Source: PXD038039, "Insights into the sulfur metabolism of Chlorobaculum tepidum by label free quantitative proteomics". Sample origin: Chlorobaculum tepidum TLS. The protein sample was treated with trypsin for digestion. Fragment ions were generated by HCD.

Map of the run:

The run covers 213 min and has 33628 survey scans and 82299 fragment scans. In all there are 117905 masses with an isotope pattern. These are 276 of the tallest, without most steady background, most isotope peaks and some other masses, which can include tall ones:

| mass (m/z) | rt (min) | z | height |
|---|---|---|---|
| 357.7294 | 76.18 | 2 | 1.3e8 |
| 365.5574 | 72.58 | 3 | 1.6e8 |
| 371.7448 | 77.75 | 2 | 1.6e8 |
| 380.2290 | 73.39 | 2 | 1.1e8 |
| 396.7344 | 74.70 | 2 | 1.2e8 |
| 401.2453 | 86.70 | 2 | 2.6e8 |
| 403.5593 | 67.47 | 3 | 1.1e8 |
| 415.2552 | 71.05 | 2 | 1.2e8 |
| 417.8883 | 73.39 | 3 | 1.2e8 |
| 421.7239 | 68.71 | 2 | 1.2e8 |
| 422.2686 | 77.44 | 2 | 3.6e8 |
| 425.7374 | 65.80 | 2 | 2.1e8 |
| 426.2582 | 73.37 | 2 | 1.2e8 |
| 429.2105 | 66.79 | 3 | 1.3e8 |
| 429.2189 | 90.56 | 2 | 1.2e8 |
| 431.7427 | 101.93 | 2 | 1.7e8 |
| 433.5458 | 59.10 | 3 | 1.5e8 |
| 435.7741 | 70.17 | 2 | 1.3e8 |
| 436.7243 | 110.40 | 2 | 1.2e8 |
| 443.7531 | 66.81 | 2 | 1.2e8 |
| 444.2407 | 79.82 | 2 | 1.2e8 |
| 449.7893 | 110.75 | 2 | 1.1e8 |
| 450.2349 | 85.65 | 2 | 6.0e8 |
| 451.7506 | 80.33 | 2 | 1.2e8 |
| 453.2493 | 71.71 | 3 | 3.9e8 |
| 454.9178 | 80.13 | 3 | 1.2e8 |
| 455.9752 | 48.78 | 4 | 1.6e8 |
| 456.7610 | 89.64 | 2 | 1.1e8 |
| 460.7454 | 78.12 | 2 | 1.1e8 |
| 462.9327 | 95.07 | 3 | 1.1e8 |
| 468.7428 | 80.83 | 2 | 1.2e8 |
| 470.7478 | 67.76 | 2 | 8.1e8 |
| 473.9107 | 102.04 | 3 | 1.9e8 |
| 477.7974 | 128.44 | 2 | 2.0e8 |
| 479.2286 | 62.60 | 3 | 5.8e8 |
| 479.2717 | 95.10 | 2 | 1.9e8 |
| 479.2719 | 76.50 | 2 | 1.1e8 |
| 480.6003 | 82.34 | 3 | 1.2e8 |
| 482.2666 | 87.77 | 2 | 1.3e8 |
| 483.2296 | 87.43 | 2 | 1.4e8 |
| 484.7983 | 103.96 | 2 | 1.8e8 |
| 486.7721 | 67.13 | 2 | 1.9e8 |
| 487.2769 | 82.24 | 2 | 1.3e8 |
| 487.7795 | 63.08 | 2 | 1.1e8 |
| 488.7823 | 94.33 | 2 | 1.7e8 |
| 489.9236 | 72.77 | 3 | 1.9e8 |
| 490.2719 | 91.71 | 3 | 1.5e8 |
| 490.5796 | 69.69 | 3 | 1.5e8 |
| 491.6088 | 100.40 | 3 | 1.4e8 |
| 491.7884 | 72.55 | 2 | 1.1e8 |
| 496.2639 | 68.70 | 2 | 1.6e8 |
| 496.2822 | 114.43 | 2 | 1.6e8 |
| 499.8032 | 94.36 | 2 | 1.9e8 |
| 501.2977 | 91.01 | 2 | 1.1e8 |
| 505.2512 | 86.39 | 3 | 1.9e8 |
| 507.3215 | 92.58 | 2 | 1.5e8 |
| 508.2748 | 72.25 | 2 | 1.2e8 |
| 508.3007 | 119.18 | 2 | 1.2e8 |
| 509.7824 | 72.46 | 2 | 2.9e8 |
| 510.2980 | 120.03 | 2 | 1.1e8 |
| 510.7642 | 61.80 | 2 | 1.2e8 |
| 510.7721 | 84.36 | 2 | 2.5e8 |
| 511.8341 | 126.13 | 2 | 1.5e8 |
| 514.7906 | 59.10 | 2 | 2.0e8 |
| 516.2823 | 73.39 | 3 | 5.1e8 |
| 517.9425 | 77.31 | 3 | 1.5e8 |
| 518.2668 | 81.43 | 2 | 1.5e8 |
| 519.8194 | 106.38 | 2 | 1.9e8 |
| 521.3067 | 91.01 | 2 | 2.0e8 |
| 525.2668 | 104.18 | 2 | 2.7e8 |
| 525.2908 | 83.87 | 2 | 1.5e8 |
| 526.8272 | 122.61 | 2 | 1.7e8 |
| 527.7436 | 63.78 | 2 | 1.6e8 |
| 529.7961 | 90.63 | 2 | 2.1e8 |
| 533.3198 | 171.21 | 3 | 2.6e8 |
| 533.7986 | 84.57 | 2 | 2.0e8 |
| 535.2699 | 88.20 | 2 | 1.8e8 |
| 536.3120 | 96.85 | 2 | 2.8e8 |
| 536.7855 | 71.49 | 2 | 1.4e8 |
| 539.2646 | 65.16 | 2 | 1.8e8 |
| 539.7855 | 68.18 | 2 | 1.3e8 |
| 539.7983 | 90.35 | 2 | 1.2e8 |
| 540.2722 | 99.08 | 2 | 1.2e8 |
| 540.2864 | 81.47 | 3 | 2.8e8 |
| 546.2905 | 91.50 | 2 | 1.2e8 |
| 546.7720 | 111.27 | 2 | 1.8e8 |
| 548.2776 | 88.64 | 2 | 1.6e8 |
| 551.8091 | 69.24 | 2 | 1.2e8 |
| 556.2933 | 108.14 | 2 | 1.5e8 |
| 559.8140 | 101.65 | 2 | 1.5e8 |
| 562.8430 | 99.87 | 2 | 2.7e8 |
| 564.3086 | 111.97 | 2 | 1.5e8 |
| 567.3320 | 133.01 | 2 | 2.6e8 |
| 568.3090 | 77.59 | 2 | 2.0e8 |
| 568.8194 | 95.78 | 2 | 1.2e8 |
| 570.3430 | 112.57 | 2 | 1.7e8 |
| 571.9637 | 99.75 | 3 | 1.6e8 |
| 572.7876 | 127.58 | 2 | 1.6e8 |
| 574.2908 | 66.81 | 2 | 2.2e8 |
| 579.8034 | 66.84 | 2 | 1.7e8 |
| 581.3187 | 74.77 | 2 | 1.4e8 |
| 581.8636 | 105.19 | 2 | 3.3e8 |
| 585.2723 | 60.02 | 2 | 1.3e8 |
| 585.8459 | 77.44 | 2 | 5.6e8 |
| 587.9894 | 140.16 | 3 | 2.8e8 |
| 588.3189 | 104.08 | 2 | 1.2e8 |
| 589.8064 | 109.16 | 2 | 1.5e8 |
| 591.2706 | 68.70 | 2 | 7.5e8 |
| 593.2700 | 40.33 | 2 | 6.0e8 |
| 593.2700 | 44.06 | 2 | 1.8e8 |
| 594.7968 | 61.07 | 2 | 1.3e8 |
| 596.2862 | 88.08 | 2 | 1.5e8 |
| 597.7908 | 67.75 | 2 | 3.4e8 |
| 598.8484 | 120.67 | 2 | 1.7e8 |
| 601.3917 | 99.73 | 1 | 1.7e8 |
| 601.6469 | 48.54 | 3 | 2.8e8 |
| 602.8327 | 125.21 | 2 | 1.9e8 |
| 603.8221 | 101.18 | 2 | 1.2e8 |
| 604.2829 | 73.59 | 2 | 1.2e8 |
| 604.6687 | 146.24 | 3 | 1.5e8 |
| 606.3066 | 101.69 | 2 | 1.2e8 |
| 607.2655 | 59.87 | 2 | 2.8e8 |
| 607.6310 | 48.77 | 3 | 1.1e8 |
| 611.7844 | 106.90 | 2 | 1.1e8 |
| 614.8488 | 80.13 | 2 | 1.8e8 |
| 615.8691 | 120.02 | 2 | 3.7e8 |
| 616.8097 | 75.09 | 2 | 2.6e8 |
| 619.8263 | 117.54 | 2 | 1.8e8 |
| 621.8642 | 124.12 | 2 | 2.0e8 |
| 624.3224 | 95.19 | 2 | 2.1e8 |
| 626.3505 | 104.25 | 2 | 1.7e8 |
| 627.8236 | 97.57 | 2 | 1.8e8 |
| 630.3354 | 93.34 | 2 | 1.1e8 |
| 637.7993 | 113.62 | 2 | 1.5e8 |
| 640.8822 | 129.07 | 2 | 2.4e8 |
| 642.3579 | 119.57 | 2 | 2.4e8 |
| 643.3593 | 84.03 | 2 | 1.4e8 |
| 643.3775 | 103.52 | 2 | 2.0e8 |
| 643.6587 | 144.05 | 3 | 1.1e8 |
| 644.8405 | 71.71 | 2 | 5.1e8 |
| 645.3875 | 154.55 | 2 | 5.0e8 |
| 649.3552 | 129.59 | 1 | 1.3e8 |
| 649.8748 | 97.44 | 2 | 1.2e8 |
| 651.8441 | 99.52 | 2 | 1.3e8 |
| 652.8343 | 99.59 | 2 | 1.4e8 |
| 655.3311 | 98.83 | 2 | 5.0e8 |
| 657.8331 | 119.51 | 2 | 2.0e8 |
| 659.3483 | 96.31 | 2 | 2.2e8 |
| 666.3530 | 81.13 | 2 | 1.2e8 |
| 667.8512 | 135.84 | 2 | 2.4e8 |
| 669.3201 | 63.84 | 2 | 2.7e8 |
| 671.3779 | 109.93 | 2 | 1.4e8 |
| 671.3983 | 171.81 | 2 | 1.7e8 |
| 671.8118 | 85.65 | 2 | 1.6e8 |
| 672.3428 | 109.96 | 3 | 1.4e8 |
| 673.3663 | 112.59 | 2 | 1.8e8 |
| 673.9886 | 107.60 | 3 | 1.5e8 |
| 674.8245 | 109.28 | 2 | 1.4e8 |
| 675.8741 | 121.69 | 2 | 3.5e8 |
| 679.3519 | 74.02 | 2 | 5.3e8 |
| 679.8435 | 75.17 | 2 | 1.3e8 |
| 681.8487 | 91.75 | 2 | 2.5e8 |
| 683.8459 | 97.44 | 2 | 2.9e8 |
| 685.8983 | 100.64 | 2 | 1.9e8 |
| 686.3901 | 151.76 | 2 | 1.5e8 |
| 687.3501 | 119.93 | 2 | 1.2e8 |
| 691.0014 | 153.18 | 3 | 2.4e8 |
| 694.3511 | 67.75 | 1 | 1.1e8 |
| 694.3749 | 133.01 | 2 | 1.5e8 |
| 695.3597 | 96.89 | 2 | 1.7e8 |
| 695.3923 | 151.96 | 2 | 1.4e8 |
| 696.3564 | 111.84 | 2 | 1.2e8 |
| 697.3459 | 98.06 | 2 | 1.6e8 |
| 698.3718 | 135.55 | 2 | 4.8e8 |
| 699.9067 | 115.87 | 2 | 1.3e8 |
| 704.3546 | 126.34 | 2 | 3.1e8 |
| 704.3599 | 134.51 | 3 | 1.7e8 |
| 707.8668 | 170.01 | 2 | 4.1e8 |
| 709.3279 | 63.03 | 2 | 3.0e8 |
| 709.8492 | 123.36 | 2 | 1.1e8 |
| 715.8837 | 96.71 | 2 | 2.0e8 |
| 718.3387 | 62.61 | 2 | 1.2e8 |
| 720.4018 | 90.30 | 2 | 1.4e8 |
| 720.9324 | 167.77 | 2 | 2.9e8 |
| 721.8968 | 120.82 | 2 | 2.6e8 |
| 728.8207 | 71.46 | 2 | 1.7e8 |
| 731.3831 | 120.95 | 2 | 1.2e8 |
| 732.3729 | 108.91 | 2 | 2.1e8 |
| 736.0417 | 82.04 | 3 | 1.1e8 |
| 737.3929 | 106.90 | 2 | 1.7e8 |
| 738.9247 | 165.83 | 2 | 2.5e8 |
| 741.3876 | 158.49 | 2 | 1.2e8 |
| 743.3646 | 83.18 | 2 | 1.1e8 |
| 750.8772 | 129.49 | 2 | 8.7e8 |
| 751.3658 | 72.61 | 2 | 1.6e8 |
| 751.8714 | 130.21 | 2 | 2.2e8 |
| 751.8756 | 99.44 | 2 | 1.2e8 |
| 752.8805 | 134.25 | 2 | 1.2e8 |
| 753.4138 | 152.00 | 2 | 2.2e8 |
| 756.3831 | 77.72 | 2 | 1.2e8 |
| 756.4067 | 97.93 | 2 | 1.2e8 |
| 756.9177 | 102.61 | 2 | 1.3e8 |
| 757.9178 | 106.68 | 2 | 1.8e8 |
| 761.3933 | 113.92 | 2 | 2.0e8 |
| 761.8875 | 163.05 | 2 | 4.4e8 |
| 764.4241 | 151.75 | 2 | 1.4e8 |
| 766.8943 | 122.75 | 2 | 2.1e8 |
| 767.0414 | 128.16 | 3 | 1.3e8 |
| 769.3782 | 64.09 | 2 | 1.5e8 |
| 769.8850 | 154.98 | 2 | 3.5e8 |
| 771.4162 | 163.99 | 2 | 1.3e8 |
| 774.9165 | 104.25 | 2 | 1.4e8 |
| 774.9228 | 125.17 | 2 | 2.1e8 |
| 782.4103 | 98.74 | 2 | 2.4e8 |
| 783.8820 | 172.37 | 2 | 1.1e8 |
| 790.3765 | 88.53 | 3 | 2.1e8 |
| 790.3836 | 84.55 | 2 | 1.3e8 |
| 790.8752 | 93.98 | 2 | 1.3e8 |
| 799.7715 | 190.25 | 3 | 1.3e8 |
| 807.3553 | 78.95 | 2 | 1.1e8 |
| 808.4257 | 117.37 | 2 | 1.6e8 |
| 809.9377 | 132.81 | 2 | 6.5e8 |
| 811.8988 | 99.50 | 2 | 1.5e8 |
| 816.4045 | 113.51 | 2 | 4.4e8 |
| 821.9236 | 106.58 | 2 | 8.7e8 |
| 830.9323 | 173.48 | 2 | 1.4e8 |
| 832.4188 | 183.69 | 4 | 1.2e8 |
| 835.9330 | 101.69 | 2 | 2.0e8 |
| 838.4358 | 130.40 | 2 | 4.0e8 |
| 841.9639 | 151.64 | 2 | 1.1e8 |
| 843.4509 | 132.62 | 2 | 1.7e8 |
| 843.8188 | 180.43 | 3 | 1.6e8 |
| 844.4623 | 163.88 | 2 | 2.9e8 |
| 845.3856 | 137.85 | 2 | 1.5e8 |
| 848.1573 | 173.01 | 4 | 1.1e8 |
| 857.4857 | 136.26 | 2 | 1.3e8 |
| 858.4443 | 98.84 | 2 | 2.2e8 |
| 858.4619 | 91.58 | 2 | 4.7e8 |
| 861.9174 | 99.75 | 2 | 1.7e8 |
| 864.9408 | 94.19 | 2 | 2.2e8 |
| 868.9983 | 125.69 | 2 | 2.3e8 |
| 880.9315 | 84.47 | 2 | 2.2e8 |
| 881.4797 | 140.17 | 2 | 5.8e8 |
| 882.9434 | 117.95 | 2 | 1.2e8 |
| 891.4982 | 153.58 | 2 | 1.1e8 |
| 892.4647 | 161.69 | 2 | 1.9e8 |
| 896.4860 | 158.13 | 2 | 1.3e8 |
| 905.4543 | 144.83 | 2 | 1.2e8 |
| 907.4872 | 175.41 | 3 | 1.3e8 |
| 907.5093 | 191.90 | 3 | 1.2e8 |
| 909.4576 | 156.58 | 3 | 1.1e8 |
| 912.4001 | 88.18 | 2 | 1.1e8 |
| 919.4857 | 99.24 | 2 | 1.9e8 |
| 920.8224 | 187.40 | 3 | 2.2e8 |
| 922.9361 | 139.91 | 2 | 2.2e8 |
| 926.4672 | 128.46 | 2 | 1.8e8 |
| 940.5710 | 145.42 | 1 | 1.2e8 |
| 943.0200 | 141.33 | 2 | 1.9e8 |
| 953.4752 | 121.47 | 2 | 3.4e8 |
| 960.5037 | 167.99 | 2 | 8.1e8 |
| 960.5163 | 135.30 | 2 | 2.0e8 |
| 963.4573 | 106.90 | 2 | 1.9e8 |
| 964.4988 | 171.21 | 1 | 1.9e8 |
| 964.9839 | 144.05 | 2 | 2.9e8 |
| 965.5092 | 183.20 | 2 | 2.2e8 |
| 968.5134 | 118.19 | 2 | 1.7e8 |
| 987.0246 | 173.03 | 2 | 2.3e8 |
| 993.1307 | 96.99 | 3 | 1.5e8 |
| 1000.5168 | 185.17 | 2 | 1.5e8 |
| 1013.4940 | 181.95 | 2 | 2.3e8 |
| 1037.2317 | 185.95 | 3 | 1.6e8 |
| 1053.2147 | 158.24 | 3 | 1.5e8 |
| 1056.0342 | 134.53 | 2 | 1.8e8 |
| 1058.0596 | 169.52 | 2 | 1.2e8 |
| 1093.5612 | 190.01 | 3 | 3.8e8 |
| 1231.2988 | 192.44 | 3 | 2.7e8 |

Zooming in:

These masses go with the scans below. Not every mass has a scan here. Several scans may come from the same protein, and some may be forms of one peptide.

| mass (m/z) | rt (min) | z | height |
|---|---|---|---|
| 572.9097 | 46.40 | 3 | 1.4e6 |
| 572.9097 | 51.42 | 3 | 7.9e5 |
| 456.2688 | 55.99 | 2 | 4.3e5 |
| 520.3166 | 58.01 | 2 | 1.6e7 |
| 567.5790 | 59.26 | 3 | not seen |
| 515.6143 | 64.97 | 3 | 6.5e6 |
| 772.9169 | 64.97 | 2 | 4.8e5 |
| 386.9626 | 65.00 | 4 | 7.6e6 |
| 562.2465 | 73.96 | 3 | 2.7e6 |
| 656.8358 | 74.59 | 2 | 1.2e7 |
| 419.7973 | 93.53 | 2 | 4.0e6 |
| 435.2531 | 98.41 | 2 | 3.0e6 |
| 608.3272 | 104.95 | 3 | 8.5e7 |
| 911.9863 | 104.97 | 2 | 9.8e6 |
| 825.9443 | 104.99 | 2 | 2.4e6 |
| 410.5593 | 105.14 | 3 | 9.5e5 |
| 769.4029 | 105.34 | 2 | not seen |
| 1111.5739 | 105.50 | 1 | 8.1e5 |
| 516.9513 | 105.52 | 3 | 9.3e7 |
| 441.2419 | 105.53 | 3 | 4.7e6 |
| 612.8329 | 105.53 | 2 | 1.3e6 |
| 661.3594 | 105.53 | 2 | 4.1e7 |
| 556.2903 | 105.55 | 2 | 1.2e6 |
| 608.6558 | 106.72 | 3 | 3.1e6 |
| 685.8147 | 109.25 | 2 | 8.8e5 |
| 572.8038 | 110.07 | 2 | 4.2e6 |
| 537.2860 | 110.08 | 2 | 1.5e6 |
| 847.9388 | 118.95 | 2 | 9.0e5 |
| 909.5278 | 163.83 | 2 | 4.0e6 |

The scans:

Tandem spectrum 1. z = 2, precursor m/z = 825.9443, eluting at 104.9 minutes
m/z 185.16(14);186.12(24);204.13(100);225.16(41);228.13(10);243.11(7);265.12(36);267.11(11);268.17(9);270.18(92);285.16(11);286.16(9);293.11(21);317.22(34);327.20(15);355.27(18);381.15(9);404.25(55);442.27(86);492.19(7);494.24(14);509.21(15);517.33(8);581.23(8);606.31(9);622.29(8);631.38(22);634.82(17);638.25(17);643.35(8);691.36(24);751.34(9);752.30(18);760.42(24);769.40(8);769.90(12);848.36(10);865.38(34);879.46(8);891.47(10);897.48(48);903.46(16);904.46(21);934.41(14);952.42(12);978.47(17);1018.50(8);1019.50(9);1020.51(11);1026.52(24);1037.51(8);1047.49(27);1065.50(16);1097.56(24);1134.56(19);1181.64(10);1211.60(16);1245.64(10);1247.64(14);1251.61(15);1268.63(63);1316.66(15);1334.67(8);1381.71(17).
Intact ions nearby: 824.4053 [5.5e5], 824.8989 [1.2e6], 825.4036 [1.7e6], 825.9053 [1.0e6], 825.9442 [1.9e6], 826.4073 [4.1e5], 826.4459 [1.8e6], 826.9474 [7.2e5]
Peak labels: {"204.13": "y2", "317.22": "y3", "404.25": "y4", "517.33": "y5", "631.38": "y6", "760.42": "y7", "897.48": "y8", "1026.52": "y9", "1097.56": "y10", "1211.60": "y11", "606.31": "y11²⁺", "1268.63": "y12", "634.82": "y12²⁺", "1381.71": "y13", "691.36": "y13²⁺", "769.40": "y15²⁺", "270.18": "b3", "891.47": "b9", "1020.51": "b10", "1134.56": "b11", "1247.64": "b12", "1334.67": "b13", "186.12": "y2-H2O", "879.46": "y8-H2O", "1251.61": "y12-NH3", "1316.66": "b13-H2O", "228.13": "int NI", "243.11": "int GNA", "267.11": "int EH", "285.16": "int IGN", "327.20": "int GVIG", "381.15": "int HEN", "494.24": "int HENI", "769.90": "y15²⁺ M+1"}
ID: IGVIGNAEHENISLGK, confident

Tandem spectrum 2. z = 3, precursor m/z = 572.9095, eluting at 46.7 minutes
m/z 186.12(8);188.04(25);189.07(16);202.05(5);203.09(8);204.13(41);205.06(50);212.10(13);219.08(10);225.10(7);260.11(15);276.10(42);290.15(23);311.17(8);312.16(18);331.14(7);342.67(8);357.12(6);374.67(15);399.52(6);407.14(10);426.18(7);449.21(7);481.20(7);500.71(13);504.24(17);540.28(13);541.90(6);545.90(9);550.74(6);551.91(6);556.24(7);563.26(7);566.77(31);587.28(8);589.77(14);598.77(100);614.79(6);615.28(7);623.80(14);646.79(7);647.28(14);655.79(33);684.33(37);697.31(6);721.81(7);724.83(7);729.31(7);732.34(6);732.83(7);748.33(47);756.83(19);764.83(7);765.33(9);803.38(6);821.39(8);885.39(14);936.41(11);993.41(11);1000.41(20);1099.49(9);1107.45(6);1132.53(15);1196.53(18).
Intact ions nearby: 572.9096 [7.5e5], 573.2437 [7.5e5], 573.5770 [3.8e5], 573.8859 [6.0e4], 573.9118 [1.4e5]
Peak labels: {"204.13": "y2", "504.24": "y6", "748.33": "y8", "374.67": "y8²⁺", "885.39": "y9", "1000.41": "y10", "500.71": "y10²⁺", "1099.49": "y11", "1196.53": "y12", "598.77": "y12²⁺", "655.79": "y13²⁺", "756.83": "y15²⁺", "205.06": "b2", "276.10": "b3", "407.14": "b4", "186.12": "y2-H2O", "587.28": "y7-CH4SO", "684.33": "y8-CH4SO", "342.67": "y8-CH4SO²⁺", "821.39": "y9-CH4SO", "936.41": "y10-CH4SO", "1132.53": "y12-CH4SO", "566.77": "y12-CH4SO²⁺", "589.77": "y12-H2O²⁺", "623.80": "y13-CH4SO²⁺", "646.79": "y13-H2O²⁺", "647.28": "y13-NH3²⁺", "724.83": "y15-CH4SO²⁺", "212.10": "b3-CH4SO", "203.09": "int AM", "219.08": "int M[+15.9949]A", "311.17": "int NPV", "312.16": "int PVD", "449.21": "int PVDH"}
ID: GM[+15.9949]AMNPVDHPM[+15.9949]GGGEGK, probable; GMAM[+15.9949]NPVDHPM[+15.9949]GGGEGK, unlikely
Same sequence; the site is what is uncertain.

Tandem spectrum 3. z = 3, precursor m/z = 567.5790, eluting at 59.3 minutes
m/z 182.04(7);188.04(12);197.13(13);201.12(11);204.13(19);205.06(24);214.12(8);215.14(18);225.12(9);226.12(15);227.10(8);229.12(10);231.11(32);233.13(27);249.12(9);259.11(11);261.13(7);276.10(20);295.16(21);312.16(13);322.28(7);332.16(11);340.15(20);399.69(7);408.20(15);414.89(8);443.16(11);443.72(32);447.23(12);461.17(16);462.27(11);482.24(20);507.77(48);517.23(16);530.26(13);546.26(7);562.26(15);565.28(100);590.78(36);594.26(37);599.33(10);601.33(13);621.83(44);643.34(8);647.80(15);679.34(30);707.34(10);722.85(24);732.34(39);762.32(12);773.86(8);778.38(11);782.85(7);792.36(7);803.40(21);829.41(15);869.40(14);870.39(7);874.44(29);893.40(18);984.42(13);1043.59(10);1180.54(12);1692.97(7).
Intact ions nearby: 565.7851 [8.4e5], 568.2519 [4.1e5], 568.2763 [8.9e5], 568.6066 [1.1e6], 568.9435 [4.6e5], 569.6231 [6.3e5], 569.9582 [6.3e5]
Compared with scan 2, this peptide measures about 15.99 Da lighter. Shared peaks include that scan's b2, b3 and y2. Shifted by that mass, divided by the ion's charge: that scan's y8 to 732.34, y9 to 869.40, y10 to 984.42, y12 to 1180.54, y12²⁺ to 590.78.
Peak labels: {"204.13": "y2", "732.34": "y8", "869.40": "y9", "984.42": "y10", "1180.54": "y12", "590.78": "y12²⁺", "647.80": "y13²⁺", "205.06": "b2", "276.10": "b3"}
ID: GM[+15.9949]AMNPVDHPMGGGEGK, confident

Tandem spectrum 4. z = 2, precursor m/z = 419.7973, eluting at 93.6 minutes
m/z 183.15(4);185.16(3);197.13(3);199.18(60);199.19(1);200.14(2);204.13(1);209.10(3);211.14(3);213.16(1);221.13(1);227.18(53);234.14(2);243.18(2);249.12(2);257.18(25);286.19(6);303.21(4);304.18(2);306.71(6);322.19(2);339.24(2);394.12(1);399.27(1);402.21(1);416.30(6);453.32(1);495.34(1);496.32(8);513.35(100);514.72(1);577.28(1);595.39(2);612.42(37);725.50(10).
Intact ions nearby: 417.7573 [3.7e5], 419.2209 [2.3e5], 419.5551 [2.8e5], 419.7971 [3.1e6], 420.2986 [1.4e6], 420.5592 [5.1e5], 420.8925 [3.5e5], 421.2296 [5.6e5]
Peak labels: {"303.21": "y2", "416.30": "y3", "513.35": "y4", "257.18": "y4²⁺", "612.42": "y5", "306.71": "y5²⁺", "725.50": "y6", "227.18": "b2", "286.19": "y2-NH3", "399.27": "y3-NH3", "495.34": "y4-H2O", "496.32": "y4-NH3", "595.39": "y5-NH3", "199.18": "a2", "183.15": "int PI-CO", "185.16": "int LV-CO", "197.13": "int VP", "211.14": "int PI", "213.16": "int LV", "339.24": "int PIK"}
ID: LLVPIKR, confident

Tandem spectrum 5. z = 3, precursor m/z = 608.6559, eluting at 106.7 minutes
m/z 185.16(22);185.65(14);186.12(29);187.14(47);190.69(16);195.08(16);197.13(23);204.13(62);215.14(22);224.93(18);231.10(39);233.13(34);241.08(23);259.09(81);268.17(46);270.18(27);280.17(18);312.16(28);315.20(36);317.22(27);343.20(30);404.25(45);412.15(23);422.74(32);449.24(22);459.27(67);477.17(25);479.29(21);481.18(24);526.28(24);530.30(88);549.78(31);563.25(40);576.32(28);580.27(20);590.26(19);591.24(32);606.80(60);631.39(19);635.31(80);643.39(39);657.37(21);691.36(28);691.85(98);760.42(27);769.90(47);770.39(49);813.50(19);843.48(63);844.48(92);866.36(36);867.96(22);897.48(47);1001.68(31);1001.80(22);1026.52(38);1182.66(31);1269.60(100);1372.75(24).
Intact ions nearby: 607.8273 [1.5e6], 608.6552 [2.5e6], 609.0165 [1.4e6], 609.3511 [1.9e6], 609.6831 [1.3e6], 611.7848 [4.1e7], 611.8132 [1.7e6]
Compared with scan 1, this peptide measures about 173.07 Da heavier. The peaks in common include scan 1's y2, y3, y4, y7, y8 and y9.
Peak labels: {"204.13": "y2", "317.22": "y3", "404.25": "y4", "760.42": "y7", "897.48": "y8", "449.24": "y8²⁺", "1026.52": "y9", "606.80": "y11²⁺", "1269.60": "y12", "635.31": "y12²⁺", "691.85": "y13²⁺", "769.90": "y15²⁺", "343.20": "b4", "186.12": "y2-H2O", "867.96": "y17-H2O²⁺", "268.17": "b3-H2O", "315.20": "a4", "270.18": "int IGV"}
ID: ATIGVIGN[+0.9840]AEHENISLGK, probable

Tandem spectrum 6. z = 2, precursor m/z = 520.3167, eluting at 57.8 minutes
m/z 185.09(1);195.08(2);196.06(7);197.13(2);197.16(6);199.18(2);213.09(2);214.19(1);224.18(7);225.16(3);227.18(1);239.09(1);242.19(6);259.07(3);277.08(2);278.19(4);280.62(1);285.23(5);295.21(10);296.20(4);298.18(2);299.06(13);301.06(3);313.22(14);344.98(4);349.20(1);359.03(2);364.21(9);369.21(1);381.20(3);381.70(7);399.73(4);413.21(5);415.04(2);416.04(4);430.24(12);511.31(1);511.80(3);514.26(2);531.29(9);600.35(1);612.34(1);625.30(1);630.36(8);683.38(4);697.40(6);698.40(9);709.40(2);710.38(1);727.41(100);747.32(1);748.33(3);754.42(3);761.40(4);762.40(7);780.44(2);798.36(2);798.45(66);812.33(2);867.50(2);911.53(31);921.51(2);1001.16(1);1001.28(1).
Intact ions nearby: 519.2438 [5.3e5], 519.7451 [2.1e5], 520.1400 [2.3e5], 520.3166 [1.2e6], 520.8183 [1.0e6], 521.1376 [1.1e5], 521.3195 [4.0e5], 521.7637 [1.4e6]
Peak labels: {"430.24": "y4", "531.29": "y5", "630.36": "y6", "727.41": "y7", "364.21": "y7²⁺", "798.45": "y8", "399.73": "y8²⁺", "911.53": "y9", "242.19": "b2", "313.22": "b3", "413.21": "y4-NH3", "514.26": "y5-NH3", "612.34": "y6-H2O", "709.40": "y7-H2O", "710.38": "y7-NH3", "780.44": "y8-H2O", "224.18": "b2-H2O", "225.16": "b2-NH3", "295.21": "b3-H2O", "296.20": "b3-NH3", "214.19": "a2", "285.23": "a3", "511.31": "precursor-H2O²⁺", "511.80": "precursor-NH3²⁺", "197.13": "int PV", "298.18": "int PVT", "369.21": "int APVT"}
ID: KLAPVTPGTR, confident

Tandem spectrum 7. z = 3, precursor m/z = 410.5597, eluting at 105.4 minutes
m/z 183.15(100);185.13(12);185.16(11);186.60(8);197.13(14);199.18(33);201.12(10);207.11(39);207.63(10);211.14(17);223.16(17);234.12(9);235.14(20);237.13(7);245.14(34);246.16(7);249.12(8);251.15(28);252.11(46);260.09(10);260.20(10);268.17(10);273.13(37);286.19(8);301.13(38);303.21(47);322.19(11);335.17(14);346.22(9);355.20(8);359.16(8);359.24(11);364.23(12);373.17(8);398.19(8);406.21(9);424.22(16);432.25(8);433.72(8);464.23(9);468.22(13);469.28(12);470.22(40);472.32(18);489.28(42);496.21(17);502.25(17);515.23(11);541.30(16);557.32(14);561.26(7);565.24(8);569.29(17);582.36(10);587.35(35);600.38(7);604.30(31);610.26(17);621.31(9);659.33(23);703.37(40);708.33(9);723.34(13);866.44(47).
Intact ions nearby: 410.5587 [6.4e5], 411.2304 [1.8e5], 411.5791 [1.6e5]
Peak labels: {"303.21": "y2", "432.25": "y3", "489.28": "y4", "245.14": "y4²⁺", "604.30": "y5", "703.37": "y6", "866.44": "y7", "433.72": "y7²⁺", "502.25": "y8²⁺", "335.17": "y8³⁺", "364.23": "b3", "464.23": "b8²⁺", "286.19": "y2-NH3", "207.63": "y3-H2O²⁺", "346.22": "b3-H2O", "199.18": "a2", "515.23": "int HYVD"}
ID: LLHYVDGEKR, confident

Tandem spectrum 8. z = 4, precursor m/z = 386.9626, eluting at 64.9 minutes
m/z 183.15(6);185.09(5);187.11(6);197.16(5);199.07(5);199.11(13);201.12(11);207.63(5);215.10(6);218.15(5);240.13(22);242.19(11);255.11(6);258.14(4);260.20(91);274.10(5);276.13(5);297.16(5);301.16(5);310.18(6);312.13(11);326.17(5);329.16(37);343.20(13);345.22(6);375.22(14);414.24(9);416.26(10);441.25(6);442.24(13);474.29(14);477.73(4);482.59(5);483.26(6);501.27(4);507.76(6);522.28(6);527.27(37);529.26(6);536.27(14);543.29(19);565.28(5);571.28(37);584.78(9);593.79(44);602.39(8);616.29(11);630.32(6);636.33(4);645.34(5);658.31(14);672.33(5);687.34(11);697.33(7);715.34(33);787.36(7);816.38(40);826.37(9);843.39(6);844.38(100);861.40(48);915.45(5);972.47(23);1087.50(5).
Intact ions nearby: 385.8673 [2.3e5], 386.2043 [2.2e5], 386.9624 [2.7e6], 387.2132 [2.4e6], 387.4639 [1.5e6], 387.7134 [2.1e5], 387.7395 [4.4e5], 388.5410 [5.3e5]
Peak labels: {"260.20": "y2", "375.22": "y3", "474.29": "y4", "602.39": "y5", "482.59": "y13³⁺", "536.27": "b10²⁺", "242.19": "y2-H2O", "527.27": "b10-H2O²⁺"}
ID: VGDRIESGEKVDIK, probable

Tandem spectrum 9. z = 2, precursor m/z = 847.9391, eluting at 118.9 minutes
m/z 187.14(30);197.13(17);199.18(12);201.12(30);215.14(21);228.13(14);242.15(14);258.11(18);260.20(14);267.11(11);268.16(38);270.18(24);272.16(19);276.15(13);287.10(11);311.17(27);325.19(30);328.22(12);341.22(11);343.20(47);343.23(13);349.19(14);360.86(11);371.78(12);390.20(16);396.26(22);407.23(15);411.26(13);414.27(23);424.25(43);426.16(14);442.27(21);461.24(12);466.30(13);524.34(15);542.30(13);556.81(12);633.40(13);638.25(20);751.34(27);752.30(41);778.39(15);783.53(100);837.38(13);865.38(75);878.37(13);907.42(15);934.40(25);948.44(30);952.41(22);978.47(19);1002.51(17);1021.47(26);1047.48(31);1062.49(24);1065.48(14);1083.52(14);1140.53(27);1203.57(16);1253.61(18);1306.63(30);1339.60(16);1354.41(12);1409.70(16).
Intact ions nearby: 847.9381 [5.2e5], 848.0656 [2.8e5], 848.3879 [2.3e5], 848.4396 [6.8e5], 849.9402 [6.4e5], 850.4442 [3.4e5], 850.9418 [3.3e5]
Peak labels: {"276.15": "y3", "1140.53": "y11", "1253.61": "y12", "1409.70": "y14", "343.20": "b4", "442.27": "b5", "1306.63": "b13", "268.16": "b3-H2O", "325.19": "b4-H2O", "424.25": "b5-H2O", "414.27": "a5", "270.18": "int IGV", "272.16": "int TIG"}
ID: ATIGVIGNAEHENISLG, probable

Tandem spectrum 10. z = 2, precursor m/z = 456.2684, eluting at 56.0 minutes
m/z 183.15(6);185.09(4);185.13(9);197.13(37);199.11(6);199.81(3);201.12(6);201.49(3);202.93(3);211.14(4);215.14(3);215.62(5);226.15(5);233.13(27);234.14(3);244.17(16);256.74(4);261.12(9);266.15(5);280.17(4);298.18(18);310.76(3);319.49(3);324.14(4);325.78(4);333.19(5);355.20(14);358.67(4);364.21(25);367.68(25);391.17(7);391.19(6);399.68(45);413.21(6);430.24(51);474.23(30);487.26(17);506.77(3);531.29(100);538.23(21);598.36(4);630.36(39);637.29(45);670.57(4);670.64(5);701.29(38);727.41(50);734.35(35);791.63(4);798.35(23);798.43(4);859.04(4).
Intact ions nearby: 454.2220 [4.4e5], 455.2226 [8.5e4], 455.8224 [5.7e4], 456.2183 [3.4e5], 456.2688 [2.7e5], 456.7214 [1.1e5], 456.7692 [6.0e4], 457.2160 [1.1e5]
Relative to scan 6, the neutral mass is about 128.10 Da lighter. Shared peaks include scan 6's y4, y5, y6, y7 and y7²⁺. Shifted by that mass: that scan's b3 to 185.13 (b2 here).
Peak labels: {"333.19": "y3", "430.24": "y4", "215.62": "y4²⁺", "531.29": "y5", "266.15": "y5²⁺", "630.36": "y6", "727.41": "y7", "364.21": "y7²⁺", "185.13": "b2", "413.21": "y4-NH3", "355.20": "y7-H2O²⁺", "280.17": "int PVT-H2O", "298.18": "int PVT"}
ID: LAPVTPGTR, confident
Likely also present: IPYM[+15.9949]TDR/2 at m/z 456.22, with b2 211.14, y3 391.19, y4 538.23, y5 701.29, y6 798.35

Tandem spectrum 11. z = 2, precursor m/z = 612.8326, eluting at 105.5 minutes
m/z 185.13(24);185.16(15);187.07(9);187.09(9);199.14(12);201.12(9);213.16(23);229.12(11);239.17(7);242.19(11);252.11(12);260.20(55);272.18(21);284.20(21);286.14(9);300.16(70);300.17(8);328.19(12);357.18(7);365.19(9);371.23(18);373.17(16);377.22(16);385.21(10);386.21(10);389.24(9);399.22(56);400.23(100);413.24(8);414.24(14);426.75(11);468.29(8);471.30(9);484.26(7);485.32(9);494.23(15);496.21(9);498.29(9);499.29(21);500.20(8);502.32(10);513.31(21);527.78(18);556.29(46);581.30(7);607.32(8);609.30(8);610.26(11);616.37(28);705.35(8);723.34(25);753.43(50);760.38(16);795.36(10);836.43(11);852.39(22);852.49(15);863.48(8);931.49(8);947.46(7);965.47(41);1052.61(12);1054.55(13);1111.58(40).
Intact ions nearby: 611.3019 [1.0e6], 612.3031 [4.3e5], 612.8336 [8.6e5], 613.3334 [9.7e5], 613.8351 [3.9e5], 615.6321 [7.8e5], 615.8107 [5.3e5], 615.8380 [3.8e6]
Peak labels: {"260.20": "y2", "389.24": "y3", "502.32": "y4", "616.37": "y5", "753.43": "y6", "377.22": "y6²⁺", "852.49": "y7", "426.75": "y7²⁺", "484.26": "y8²⁺", "1054.55": "y9", "527.78": "y9²⁺", "1111.58": "y10", "556.29": "y10²⁺", "373.17": "b4", "609.30": "b6", "723.34": "b7", "836.43": "b8", "965.47": "b9", "242.19": "y2-H2O", "371.23": "y3-H2O", "300.17": "y5-NH3²⁺", "947.46": "b9-H2O", "581.30": "a6", "357.18": "int NIE", "365.19": "int HNI", "494.23": "int HNIE"}
ID: IGSDVHNIELK, confident

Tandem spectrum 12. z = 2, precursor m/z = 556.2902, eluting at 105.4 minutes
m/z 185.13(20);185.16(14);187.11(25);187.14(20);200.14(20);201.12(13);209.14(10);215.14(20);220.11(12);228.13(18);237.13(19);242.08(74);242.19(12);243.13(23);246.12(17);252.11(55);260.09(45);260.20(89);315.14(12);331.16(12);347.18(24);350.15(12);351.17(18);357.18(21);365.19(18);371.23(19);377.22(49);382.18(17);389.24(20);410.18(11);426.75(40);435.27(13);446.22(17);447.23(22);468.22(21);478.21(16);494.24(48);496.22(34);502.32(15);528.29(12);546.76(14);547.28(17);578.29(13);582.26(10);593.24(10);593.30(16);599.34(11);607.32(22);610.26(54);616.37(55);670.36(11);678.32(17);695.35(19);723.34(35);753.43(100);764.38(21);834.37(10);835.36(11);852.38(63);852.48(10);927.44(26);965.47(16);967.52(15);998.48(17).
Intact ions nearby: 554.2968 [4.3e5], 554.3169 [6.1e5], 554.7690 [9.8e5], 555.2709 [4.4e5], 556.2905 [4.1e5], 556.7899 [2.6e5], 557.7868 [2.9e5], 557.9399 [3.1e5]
Compared with scan 11, this peptide measures about 113.08 Da lighter. The two peak together, so the shorter may have broken off the longer in the ion source. The peaks in common include that scan's y2, y3, y4, y5, y6, y6²⁺ and y7²⁺. Moved by the same mass: scan 11's b4 to 260.09 (b3 here), b6 to 496.22 (b5 here), b7 to 610.26 (b6 here), b8 to 723.34 (b7 here), b9 to 852.38 (b8 here).
Peak labels: {"260.20": "y2", "389.24": "y3", "502.32": "y4", "616.37": "y5", "753.43": "y6", "377.22": "y6²⁺", "426.75": "y7²⁺", "967.52": "y8", "260.09": "b3", "496.22": "b5", "610.26": "b6", "723.34": "b7", "852.38": "b8", "965.47": "b9", "242.19": "y2-H2O", "371.23": "y3-H2O", "599.34": "y5-NH3", "242.08": "b3-H2O", "478.21": "b5-H2O", "593.24": "b6-NH3", "834.37": "b8-H2O", "835.36": "b8-NH3", "468.22": "a5", "582.26": "a6", "695.35": "a7", "547.28": "precursor-H2O²⁺", "200.14": "int NI-CO", "209.14": "int VH-CO", "215.14": "int IE-CO", "228.13": "int NI", "237.13": "int VH", "243.13": "int IE", "252.11": "int HN", "351.17": "int VHN", "357.18": "int NIE", "365.19": "int HNI", "494.24": "int HNIE"}
ID: GSDVHNIELK, confident

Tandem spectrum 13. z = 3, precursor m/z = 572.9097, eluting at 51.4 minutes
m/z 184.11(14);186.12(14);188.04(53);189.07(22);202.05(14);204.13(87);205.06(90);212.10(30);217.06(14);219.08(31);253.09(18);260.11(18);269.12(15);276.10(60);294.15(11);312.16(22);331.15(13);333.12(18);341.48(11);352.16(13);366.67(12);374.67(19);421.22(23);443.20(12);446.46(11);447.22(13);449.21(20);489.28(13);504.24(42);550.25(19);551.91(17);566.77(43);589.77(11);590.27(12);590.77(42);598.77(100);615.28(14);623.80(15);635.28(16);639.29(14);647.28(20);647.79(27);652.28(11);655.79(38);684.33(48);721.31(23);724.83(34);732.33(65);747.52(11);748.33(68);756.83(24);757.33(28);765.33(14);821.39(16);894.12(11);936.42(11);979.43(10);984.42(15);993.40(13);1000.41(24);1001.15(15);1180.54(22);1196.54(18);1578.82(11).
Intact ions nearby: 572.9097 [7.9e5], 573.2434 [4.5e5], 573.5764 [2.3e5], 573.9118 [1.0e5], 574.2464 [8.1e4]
The same precursor as scan 2, but 5 min later. Recurring here: that scan's y6, y8, y8²⁺, y10, y12, y12²⁺, y13²⁺ and y15²⁺.
Peak labels: {"204.13": "y2", "447.22": "y5", "504.24": "y6", "748.33": "y8", "374.67": "y8²⁺", "443.20": "y9²⁺", "1000.41": "y10", "550.25": "y11²⁺", "1196.54": "y12", "598.77": "y12²⁺", "655.79": "y13²⁺", "721.31": "y14²⁺", "756.83": "y15²⁺", "205.06": "b2", "276.10": "b3", "186.12": "y2-H2O", "684.33": "y8-CH4SO", "821.39": "y9-CH4SO", "936.42": "y10-CH4SO", "566.77": "y12-CH4SO²⁺", "589.77": "y12-H2O²⁺", "623.80": "y13-CH4SO²⁺", "647.28": "y13-NH3²⁺", "724.83": "y15-CH4SO²⁺", "212.10": "b3-CH4SO", "219.08": "int M[+15.9949]A", "253.09": "int DH", "312.16": "int PVD", "352.16": "int VDH", "449.21": "int PVDH", "590.27": "y12-H2O²⁺ M+1", "757.33": "y15²⁺ M+1"}
ID: GM[+15.9949]AMNPVDHPM[+15.9949]GGGEGK, confident

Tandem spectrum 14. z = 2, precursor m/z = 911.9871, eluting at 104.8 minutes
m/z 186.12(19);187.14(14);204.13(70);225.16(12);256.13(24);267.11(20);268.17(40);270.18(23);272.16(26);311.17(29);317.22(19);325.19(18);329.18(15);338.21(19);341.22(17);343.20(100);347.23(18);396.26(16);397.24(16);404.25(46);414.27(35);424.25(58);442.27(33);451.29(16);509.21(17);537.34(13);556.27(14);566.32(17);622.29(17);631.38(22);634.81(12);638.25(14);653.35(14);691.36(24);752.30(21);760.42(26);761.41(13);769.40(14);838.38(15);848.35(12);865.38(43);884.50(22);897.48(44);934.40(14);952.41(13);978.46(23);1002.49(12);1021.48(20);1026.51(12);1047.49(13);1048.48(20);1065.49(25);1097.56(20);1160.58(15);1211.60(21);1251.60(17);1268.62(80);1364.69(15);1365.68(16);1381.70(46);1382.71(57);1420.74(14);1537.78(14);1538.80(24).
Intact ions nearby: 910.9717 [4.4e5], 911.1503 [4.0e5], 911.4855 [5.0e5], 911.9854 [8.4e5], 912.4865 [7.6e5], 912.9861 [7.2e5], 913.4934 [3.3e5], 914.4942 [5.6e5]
Compared with scan 5, the neutral mass is about 0.99 Da lighter. Shared peaks include scan 5's b4, y2, y3, y4, y7, y8 and y9. Moved by the same mass, divided by the ion's charge: that scan's y12 to 1268.62, y12²⁺ to 634.81, y13²⁺ to 691.36, y15²⁺ to 769.40.
Peak labels: {"204.13": "y2", "317.22": "y3", "404.25": "y4", "631.38": "y6", "760.42": "y7", "897.48": "y8", "1026.51": "y9", "1097.56": "y10", "1211.60": "y11", "1268.62": "y12", "634.81": "y12²⁺", "1381.70": "y13", "691.36": "y13²⁺", "1537.78": "y15", "769.40": "y15²⁺", "343.20": "b4", "442.27": "b5", "186.12": "y2-H2O", "1251.60": "y12-NH3", "1364.69": "y13-NH3", "268.17": "b3-H2O", "325.19": "b4-H2O", "424.25": "b5-H2O", "537.34": "b6-H2O", "414.27": "a5", "267.11": "int EH", "270.18": "int IGV", "272.16": "int TIG", "1382.71": "y13 M+1", "1538.80": "y15 M+1"}
ID: ATIGVIGNAEHENISLGK, confident

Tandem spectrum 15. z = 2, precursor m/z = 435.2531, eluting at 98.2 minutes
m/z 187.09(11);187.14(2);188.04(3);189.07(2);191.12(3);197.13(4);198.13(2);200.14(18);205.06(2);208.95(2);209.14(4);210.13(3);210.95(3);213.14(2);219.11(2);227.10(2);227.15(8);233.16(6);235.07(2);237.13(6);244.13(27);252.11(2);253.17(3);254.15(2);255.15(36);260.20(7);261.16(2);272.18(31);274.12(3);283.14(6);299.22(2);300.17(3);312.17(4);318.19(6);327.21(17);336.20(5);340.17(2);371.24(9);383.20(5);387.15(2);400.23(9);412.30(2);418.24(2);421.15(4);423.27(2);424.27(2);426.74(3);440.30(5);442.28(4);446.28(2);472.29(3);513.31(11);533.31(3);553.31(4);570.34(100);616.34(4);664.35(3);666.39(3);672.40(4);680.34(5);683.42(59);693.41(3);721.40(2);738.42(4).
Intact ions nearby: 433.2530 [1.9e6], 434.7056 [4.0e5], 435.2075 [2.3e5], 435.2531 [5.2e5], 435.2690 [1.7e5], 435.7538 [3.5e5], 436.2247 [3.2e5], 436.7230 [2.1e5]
Peak labels: {"244.13": "y2", "400.23": "y3", "513.31": "y4", "570.34": "y5", "683.42": "y6", "300.17": "b2", "227.10": "y2-NH3", "383.20": "y3-NH3", "553.31": "y5-NH3", "666.39": "y6-NH3", "272.18": "a2", "426.74": "precursor-NH3²⁺", "327.21": "int GIR", "424.27": "int GIRP", "440.30": "int LGIR"}
ID: WLGIRPQ, confident

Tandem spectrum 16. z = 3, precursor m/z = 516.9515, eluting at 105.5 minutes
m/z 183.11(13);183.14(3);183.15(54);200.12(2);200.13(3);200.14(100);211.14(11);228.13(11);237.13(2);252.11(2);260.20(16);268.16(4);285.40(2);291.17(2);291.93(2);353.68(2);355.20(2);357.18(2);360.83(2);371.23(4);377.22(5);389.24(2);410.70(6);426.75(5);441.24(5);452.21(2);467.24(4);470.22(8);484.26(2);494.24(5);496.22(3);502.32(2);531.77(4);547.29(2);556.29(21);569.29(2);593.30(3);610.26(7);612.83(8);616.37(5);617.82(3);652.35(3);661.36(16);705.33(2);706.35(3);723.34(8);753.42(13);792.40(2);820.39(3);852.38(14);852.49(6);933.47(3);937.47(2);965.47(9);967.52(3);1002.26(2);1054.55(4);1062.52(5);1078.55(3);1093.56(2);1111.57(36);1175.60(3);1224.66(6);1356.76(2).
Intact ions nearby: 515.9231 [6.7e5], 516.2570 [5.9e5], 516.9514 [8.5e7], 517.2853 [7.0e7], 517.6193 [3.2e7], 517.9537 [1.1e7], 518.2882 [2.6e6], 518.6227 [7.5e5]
Relative to scan 11, the neutral mass is about 324.18 Da heavier. The two peak together, so the shorter may have broken off the longer in the ion source. Recurring here: scan 11's y6, y6²⁺, y7, y7²⁺, y8²⁺, y9, y10 and y10²⁺. Shifted by that mass: scan 11's b6 to 933.47 (b9 here).
Peak labels: {"260.20": "y2", "389.24": "y3", "502.32": "y4", "616.37": "y5", "753.42": "y6", "377.22": "y6²⁺", "852.49": "y7", "426.75": "y7²⁺", "967.52": "y8", "484.26": "y8²⁺", "1054.55": "y9", "1111.57": "y10", "556.29": "y10²⁺", "1224.66": "y11", "612.83": "y11²⁺", "661.36": "y12²⁺", "441.24": "y12³⁺", "228.13": "b2", "933.47": "b9", "467.24": "b9²⁺", "371.23": "y3-H2O", "1093.56": "y10-H2O", "547.29": "y10-H2O²⁺", "652.35": "y12-H2O²⁺", "200.14": "a2", "183.15": "int IP-CO", "211.14": "int IP", "237.13": "int VH", "252.11": "int HN", "268.16": "int PIG", "355.20": "int PIGS", "357.18": "int NIE", "470.22": "int PIGSD", "494.24": "int HNIE", "569.29": "int PIGSDV"}
ID: NIPIGSDVHNIELK, confident

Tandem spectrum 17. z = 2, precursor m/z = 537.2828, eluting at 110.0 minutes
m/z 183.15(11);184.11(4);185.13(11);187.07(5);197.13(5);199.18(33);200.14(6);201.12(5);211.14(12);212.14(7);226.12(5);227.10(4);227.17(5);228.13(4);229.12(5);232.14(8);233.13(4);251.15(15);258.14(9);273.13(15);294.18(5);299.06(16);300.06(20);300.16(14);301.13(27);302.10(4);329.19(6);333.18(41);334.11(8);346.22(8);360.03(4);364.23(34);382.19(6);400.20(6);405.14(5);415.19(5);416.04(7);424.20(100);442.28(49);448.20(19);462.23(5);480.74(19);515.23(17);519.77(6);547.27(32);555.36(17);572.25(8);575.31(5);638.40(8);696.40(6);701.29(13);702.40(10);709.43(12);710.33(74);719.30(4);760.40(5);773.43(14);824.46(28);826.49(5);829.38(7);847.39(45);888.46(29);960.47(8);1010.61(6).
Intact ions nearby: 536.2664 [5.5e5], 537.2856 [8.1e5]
Against scan 7, the neutral mass is about 156.11 Da lighter. Recurring here: scan 7's b3. Shifted by that mass, divided by the ion's charge: that scan's y4 to 333.18 (y3 here), y5 to 448.20 (y4 here), y6 to 547.27 (y5 here), y7 to 710.33 (y6 here), y8²⁺ to 424.20 (y7²⁺ here).
Peak labels: {"333.18": "y3", "448.20": "y4", "547.27": "y5", "710.33": "y6", "847.39": "y7", "424.20": "y7²⁺", "960.47": "y8", "480.74": "y8²⁺", "227.17": "b2", "364.23": "b3", "258.14": "y2-H2O", "829.38": "y7-H2O", "415.19": "y7-H2O²⁺", "346.22": "b3-H2O", "199.18": "a2", "187.07": "int GE", "251.15": "int LH", "273.13": "int HY-CO", "301.13": "int HY", "302.10": "int DGE", "400.20": "int HYV", "515.23": "int HYVD"}
ID: LLHYVDGEK, confident

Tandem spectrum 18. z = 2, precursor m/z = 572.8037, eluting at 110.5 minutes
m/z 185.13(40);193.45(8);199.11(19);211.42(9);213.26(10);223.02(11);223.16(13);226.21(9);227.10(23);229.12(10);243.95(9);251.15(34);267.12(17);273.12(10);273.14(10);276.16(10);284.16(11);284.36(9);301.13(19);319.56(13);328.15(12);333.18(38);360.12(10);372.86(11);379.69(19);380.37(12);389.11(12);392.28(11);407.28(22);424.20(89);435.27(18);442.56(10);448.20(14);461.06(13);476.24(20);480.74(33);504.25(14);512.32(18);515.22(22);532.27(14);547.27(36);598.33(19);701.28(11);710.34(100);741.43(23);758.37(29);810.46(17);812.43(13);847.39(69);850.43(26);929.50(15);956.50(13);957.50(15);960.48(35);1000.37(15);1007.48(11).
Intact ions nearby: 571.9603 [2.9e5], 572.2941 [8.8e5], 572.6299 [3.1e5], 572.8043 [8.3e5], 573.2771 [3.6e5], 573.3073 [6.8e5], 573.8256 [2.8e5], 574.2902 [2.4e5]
Relative to scan 17, the neutral mass is about 71.04 Da heavier. The two peak together, so the shorter may have broken off the longer in the ion source. Shared peaks include scan 17's y3, y4, y5, y6, y7, y7²⁺, y8 and y8²⁺. Shifted by that mass: that scan's b3 to 435.27 (b4 here).
Peak labels: {"276.16": "y2", "333.18": "y3", "448.20": "y4", "547.27": "y5", "710.34": "y6", "847.39": "y7", "424.20": "y7²⁺", "960.48": "y8", "480.74": "y8²⁺", "185.13": "b2", "435.27": "b4", "598.33": "b5", "812.43": "b7", "407.28": "a4", "223.16": "int LH-CO", "251.15": "int LH", "273.14": "int HY-CO", "301.13": "int HY", "515.22": "int HYVD"}
ID: ALLHYVDGEK, confident

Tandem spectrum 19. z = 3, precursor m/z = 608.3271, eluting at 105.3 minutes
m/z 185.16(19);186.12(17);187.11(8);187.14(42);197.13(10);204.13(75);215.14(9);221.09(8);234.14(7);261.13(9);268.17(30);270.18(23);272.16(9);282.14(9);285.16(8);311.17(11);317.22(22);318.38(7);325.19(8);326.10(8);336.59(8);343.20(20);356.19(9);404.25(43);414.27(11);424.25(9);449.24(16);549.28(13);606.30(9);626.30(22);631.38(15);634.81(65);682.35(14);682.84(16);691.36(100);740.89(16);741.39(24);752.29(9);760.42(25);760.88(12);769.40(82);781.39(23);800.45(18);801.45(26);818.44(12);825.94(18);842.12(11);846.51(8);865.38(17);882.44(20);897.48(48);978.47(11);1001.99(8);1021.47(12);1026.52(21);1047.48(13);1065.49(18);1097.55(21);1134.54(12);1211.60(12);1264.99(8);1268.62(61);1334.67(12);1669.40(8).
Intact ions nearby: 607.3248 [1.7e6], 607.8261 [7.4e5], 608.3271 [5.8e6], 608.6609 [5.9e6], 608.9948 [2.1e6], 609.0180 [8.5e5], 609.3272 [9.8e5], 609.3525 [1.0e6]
The same neutral mass as scan 14, in a different charge state. Shared peaks include scan 14's y8, y9, y10, y11, y12, y12²⁺, y13²⁺ and y15²⁺.
Peak labels: {"204.13": "y2", "317.22": "y3", "404.25": "y4", "631.38": "y6", "760.42": "y7", "897.48": "y8", "449.24": "y8²⁺", "1026.52": "y9", "1097.55": "y10", "549.28": "y10²⁺", "1211.60": "y11", "606.30": "y11²⁺", "1268.62": "y12", "634.81": "y12²⁺", "691.36": "y13²⁺", "740.89": "y14²⁺", "769.40": "y15²⁺", "825.94": "y16²⁺", "343.20": "b4", "186.12": "y2-H2O", "187.11": "y2-NH3", "626.30": "y12-NH3²⁺", "682.35": "y13-H2O²⁺", "682.84": "y13-NH3²⁺", "760.88": "y15-NH3²⁺", "268.17": "b3-H2O", "325.19": "b4-H2O", "424.25": "b5-H2O", "187.14": "int TI-CO", "197.13": "int TI-H2O", "215.14": "int TI", "270.18": "int IGV", "272.16": "int TIG", "285.16": "int IGN", "356.19": "int IGNA", "741.39": "y14²⁺ M+1"}
ID: ATIGVIGNAEHENISLGK, confident

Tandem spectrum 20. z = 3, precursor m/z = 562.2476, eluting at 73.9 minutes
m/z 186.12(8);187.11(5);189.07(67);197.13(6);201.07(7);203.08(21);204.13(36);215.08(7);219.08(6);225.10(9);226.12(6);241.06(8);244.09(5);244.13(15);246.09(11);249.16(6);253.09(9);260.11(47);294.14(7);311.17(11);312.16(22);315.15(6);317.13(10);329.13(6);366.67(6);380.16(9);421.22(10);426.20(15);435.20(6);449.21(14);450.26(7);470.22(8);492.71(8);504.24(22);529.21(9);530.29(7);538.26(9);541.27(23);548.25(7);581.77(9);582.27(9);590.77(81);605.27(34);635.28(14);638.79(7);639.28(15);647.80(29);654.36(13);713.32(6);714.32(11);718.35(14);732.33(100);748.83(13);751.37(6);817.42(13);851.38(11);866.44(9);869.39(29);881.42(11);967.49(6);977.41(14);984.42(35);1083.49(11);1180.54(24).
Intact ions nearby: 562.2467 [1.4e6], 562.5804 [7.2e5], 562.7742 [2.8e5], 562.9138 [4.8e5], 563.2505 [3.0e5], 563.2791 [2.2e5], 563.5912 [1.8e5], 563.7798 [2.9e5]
Relative to scan 3, the neutral mass is about 15.99 Da lighter. The peaks in common include that scan's y2, y8, y9, y10, y12, y12²⁺ and y13²⁺. Moved by the same mass: scan 3's b2 to 189.07, b3 to 260.11.
Peak labels: {"204.13": "y2", "504.24": "y6", "635.28": "y7", "732.33": "y8", "366.67": "y8²⁺", "869.39": "y9", "435.20": "y9²⁺", "984.42": "y10", "492.71": "y10²⁺", "1083.49": "y11", "1180.54": "y12", "590.77": "y12²⁺", "647.80": "y13²⁺", "713.32": "y14²⁺", "748.83": "y15²⁺", "189.07": "b2", "260.11": "b3", "186.12": "y2-H2O", "187.11": "y2-NH3", "714.32": "y8-H2O", "851.38": "y9-H2O", "426.20": "y9-H2O²⁺", "581.77": "y12-H2O²⁺", "638.79": "y13-H2O²⁺", "639.28": "y13-NH3²⁺", "197.13": "int PV", "203.08": "int MA", "225.10": "int DH-CO", "244.09": "int GGE", "246.09": "int MN", "253.09": "int DH", "311.17": "int NPV", "312.16": "int PVD", "317.13": "int AMN", "449.21": "int PVDH", "529.21": "int PMGGGE", "582.27": "y12-H2O²⁺ M+1"}
ID: GMAMNPVDHPMGGGEGK, confident
Likely also present: SGVYLGPEM[+15.9949]R/2 at m/z 562.77, with b3 244.13, y4 548.25, y5 605.27, y6 718.35, y7 881.42

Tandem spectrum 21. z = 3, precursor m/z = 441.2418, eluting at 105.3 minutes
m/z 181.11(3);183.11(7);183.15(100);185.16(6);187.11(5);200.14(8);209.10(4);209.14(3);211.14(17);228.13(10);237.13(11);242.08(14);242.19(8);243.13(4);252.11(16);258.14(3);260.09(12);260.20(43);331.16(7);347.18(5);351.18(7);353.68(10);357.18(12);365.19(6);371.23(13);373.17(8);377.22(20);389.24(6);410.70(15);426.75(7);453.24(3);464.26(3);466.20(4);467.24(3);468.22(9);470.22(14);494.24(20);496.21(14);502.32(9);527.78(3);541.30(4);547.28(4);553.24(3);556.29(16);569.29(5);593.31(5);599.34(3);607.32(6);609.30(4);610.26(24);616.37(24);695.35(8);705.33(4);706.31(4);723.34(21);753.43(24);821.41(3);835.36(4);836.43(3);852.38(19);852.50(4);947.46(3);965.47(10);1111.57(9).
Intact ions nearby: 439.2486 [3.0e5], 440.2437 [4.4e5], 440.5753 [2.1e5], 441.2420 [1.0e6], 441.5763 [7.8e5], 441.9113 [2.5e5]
Against scan 11, this peptide measures about 97.05 Da heavier. The two peak together, so the shorter may have broken off the longer in the ion source. The peaks in common include that scan's y5, y6, y6²⁺, y7, y7²⁺, y9²⁺, y10 and y10²⁺. Moved by the same mass: scan 11's b4 to 470.22 (b5 here).
Peak labels: {"260.20": "y2", "389.24": "y3", "502.32": "y4", "616.37": "y5", "753.43": "y6", "377.22": "y6²⁺", "852.50": "y7", "426.75": "y7²⁺", "527.78": "y9²⁺", "1111.57": "y10", "556.29": "y10²⁺", "211.14": "b2", "470.22": "b5", "569.29": "b6", "353.68": "b7²⁺", "410.70": "b8²⁺", "467.24": "b9²⁺", "242.19": "y2-H2O", "371.23": "y3-H2O", "599.34": "y5-NH3", "547.28": "y10-H2O²⁺", "183.15": "a2", "541.30": "a6", "200.14": "int NI-CO", "209.14": "int VH-CO", "228.13": "int NI", "237.13": "int VH", "242.08": "int GSD-H2O", "243.13": "int IE", "252.11": "int HN", "258.14": "int IGS", "260.09": "int GSD", "351.18": "int VHN", "357.18": "int NIE", "365.19": "int HNI", "373.17": "int IGSD", "464.26": "int VHNI", "466.20": "int DVHN", "494.24": "int HNIE"}
ID: PIGSDVHNIELK, confident

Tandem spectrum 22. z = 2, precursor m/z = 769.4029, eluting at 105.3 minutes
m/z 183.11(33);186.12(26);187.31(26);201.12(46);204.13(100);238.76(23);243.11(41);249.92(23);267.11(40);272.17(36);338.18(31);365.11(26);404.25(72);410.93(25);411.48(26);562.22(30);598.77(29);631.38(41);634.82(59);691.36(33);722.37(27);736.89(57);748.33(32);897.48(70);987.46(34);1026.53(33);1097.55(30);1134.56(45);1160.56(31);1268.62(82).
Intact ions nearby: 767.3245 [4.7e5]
Relative to scan 1, the neutral mass is about 113.08 Da lighter. The peaks in common include scan 1's y4, y6, y8, y9, y10, y12, y12²⁺ and y13²⁺. Shifted by that mass: scan 1's b12 to 1134.56 (b11 here).
Peak labels: {"204.13": "y2", "404.25": "y4", "631.38": "y6", "897.48": "y8", "1026.53": "y9", "1097.55": "y10", "1268.62": "y12", "634.82": "y12²⁺", "691.36": "y13²⁺", "1134.56": "b11", "186.12": "y2-H2O", "183.11": "int IS-H2O", "201.12": "int IS", "243.11": "int GNA", "267.11": "int EH"}
ID: GVIGNAEHENISLGK, confident

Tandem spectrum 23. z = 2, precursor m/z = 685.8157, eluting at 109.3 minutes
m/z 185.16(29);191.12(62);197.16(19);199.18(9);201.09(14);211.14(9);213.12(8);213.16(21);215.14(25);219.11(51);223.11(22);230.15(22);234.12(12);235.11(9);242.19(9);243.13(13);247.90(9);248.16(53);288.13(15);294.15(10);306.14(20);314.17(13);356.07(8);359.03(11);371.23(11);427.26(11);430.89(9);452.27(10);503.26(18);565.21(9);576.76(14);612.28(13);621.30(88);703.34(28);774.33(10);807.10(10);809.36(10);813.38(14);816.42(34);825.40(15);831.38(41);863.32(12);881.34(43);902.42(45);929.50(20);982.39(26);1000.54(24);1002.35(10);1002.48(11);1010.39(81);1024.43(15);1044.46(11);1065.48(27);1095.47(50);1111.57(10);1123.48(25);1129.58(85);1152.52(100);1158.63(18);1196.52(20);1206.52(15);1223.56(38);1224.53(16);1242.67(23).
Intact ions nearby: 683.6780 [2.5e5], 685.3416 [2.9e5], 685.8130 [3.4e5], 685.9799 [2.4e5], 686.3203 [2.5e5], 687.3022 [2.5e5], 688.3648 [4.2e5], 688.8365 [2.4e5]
Peak labels: {"248.16": "y2", "831.38": "y7", "902.42": "y8", "1065.48": "y9", "1152.52": "y10", "576.76": "y10²⁺", "1223.56": "y11", "612.28": "y11²⁺", "219.11": "b2", "306.14": "b3", "881.34": "b8", "1010.39": "b9", "1123.48": "b10", "230.15": "y2-H2O", "813.38": "y7-H2O", "288.13": "b3-H2O", "1206.52": "b11-H2O", "191.12": "a2", "982.39": "a9", "1095.47": "a10", "215.14": "int IT", "235.11": "int YA", "243.13": "int EI"}
ID: FASYAGFDEITK, carrying a sodium ion in place of a proton (+21.982 Da) at an undetermined site, probable

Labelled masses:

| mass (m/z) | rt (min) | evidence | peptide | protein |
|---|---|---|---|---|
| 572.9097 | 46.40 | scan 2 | GM[+15.9949]AMNPVDHPM[+15.9949]GGGEGK (site uncertain) | rplB |
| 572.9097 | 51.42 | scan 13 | GM[+15.9949]AMNPVDHPM[+15.9949]GGGEGK | rplB |
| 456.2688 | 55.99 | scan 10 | LAPVTPGTR | rplB |
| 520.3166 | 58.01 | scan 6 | KLAPVTPGTR | rplB |
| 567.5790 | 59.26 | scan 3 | GM[+15.9949]AMNPVDHPMGGGEGK | rplB |
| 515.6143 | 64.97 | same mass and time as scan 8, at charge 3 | VGDRIESGEKVDIK | rplB |
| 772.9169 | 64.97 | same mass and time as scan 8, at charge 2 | VGDRIESGEKVDIK | rplB |
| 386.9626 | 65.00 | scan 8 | VGDRIESGEKVDIK | rplB |
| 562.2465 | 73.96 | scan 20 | GMAMNPVDHPMGGGEGK | rplB |
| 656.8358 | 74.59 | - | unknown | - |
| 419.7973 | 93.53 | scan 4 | LLVPIKR | rplB |
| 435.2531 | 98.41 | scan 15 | WLGIRPQ | rplB |
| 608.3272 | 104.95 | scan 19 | ATIGVIGNAEHENISLGK | rplB |
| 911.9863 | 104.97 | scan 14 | ATIGVIGNAEHENISLGK | rplB |
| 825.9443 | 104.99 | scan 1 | IGVIGNAEHENISLGK | rplB |
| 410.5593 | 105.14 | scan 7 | LLHYVDGEKR | rplB |
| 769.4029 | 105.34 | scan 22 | GVIGNAEHENISLGK | rplB |
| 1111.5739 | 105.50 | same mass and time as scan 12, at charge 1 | GSDVHNIELK | rplB |
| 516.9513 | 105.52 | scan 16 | NIPIGSDVHNIELK | rplB |
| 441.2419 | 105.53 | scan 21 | PIGSDVHNIELK | rplB |
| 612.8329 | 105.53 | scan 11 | IGSDVHNIELK | rplB |
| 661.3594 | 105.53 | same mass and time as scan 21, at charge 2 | PIGSDVHNIELK | rplB |
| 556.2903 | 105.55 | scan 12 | GSDVHNIELK | rplB |
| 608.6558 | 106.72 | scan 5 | ATIGVIGN[+0.9840]AEHENISLGK | rplB |
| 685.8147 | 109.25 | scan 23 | FASYAGFDEITK plus a sodium ion in place of a proton (+21.982 Da), site not determined | rplB |
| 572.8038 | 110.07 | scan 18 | ALLHYVDGEK | rplB |
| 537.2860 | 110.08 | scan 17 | LLHYVDGEK | rplB |
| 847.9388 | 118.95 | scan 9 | ATIGVIGNAEHENISLG | rplB |
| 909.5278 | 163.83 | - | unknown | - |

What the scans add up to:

- Scans 1, 2, 3, 4, 5, 6, 7, 8, 9, 10, 11, 12, 13, 14, 15, 16, 17, 18, 19, 20, 21, 22 and 23: 18 peptides of Large ribosomal subunit protein uL2 (rplB, Q8KAH5). These scans cover residues 5-26, 33-39, 92-102, 112-125, 134-147, 190-207, 213-219 and 222-238 of its 279 residues.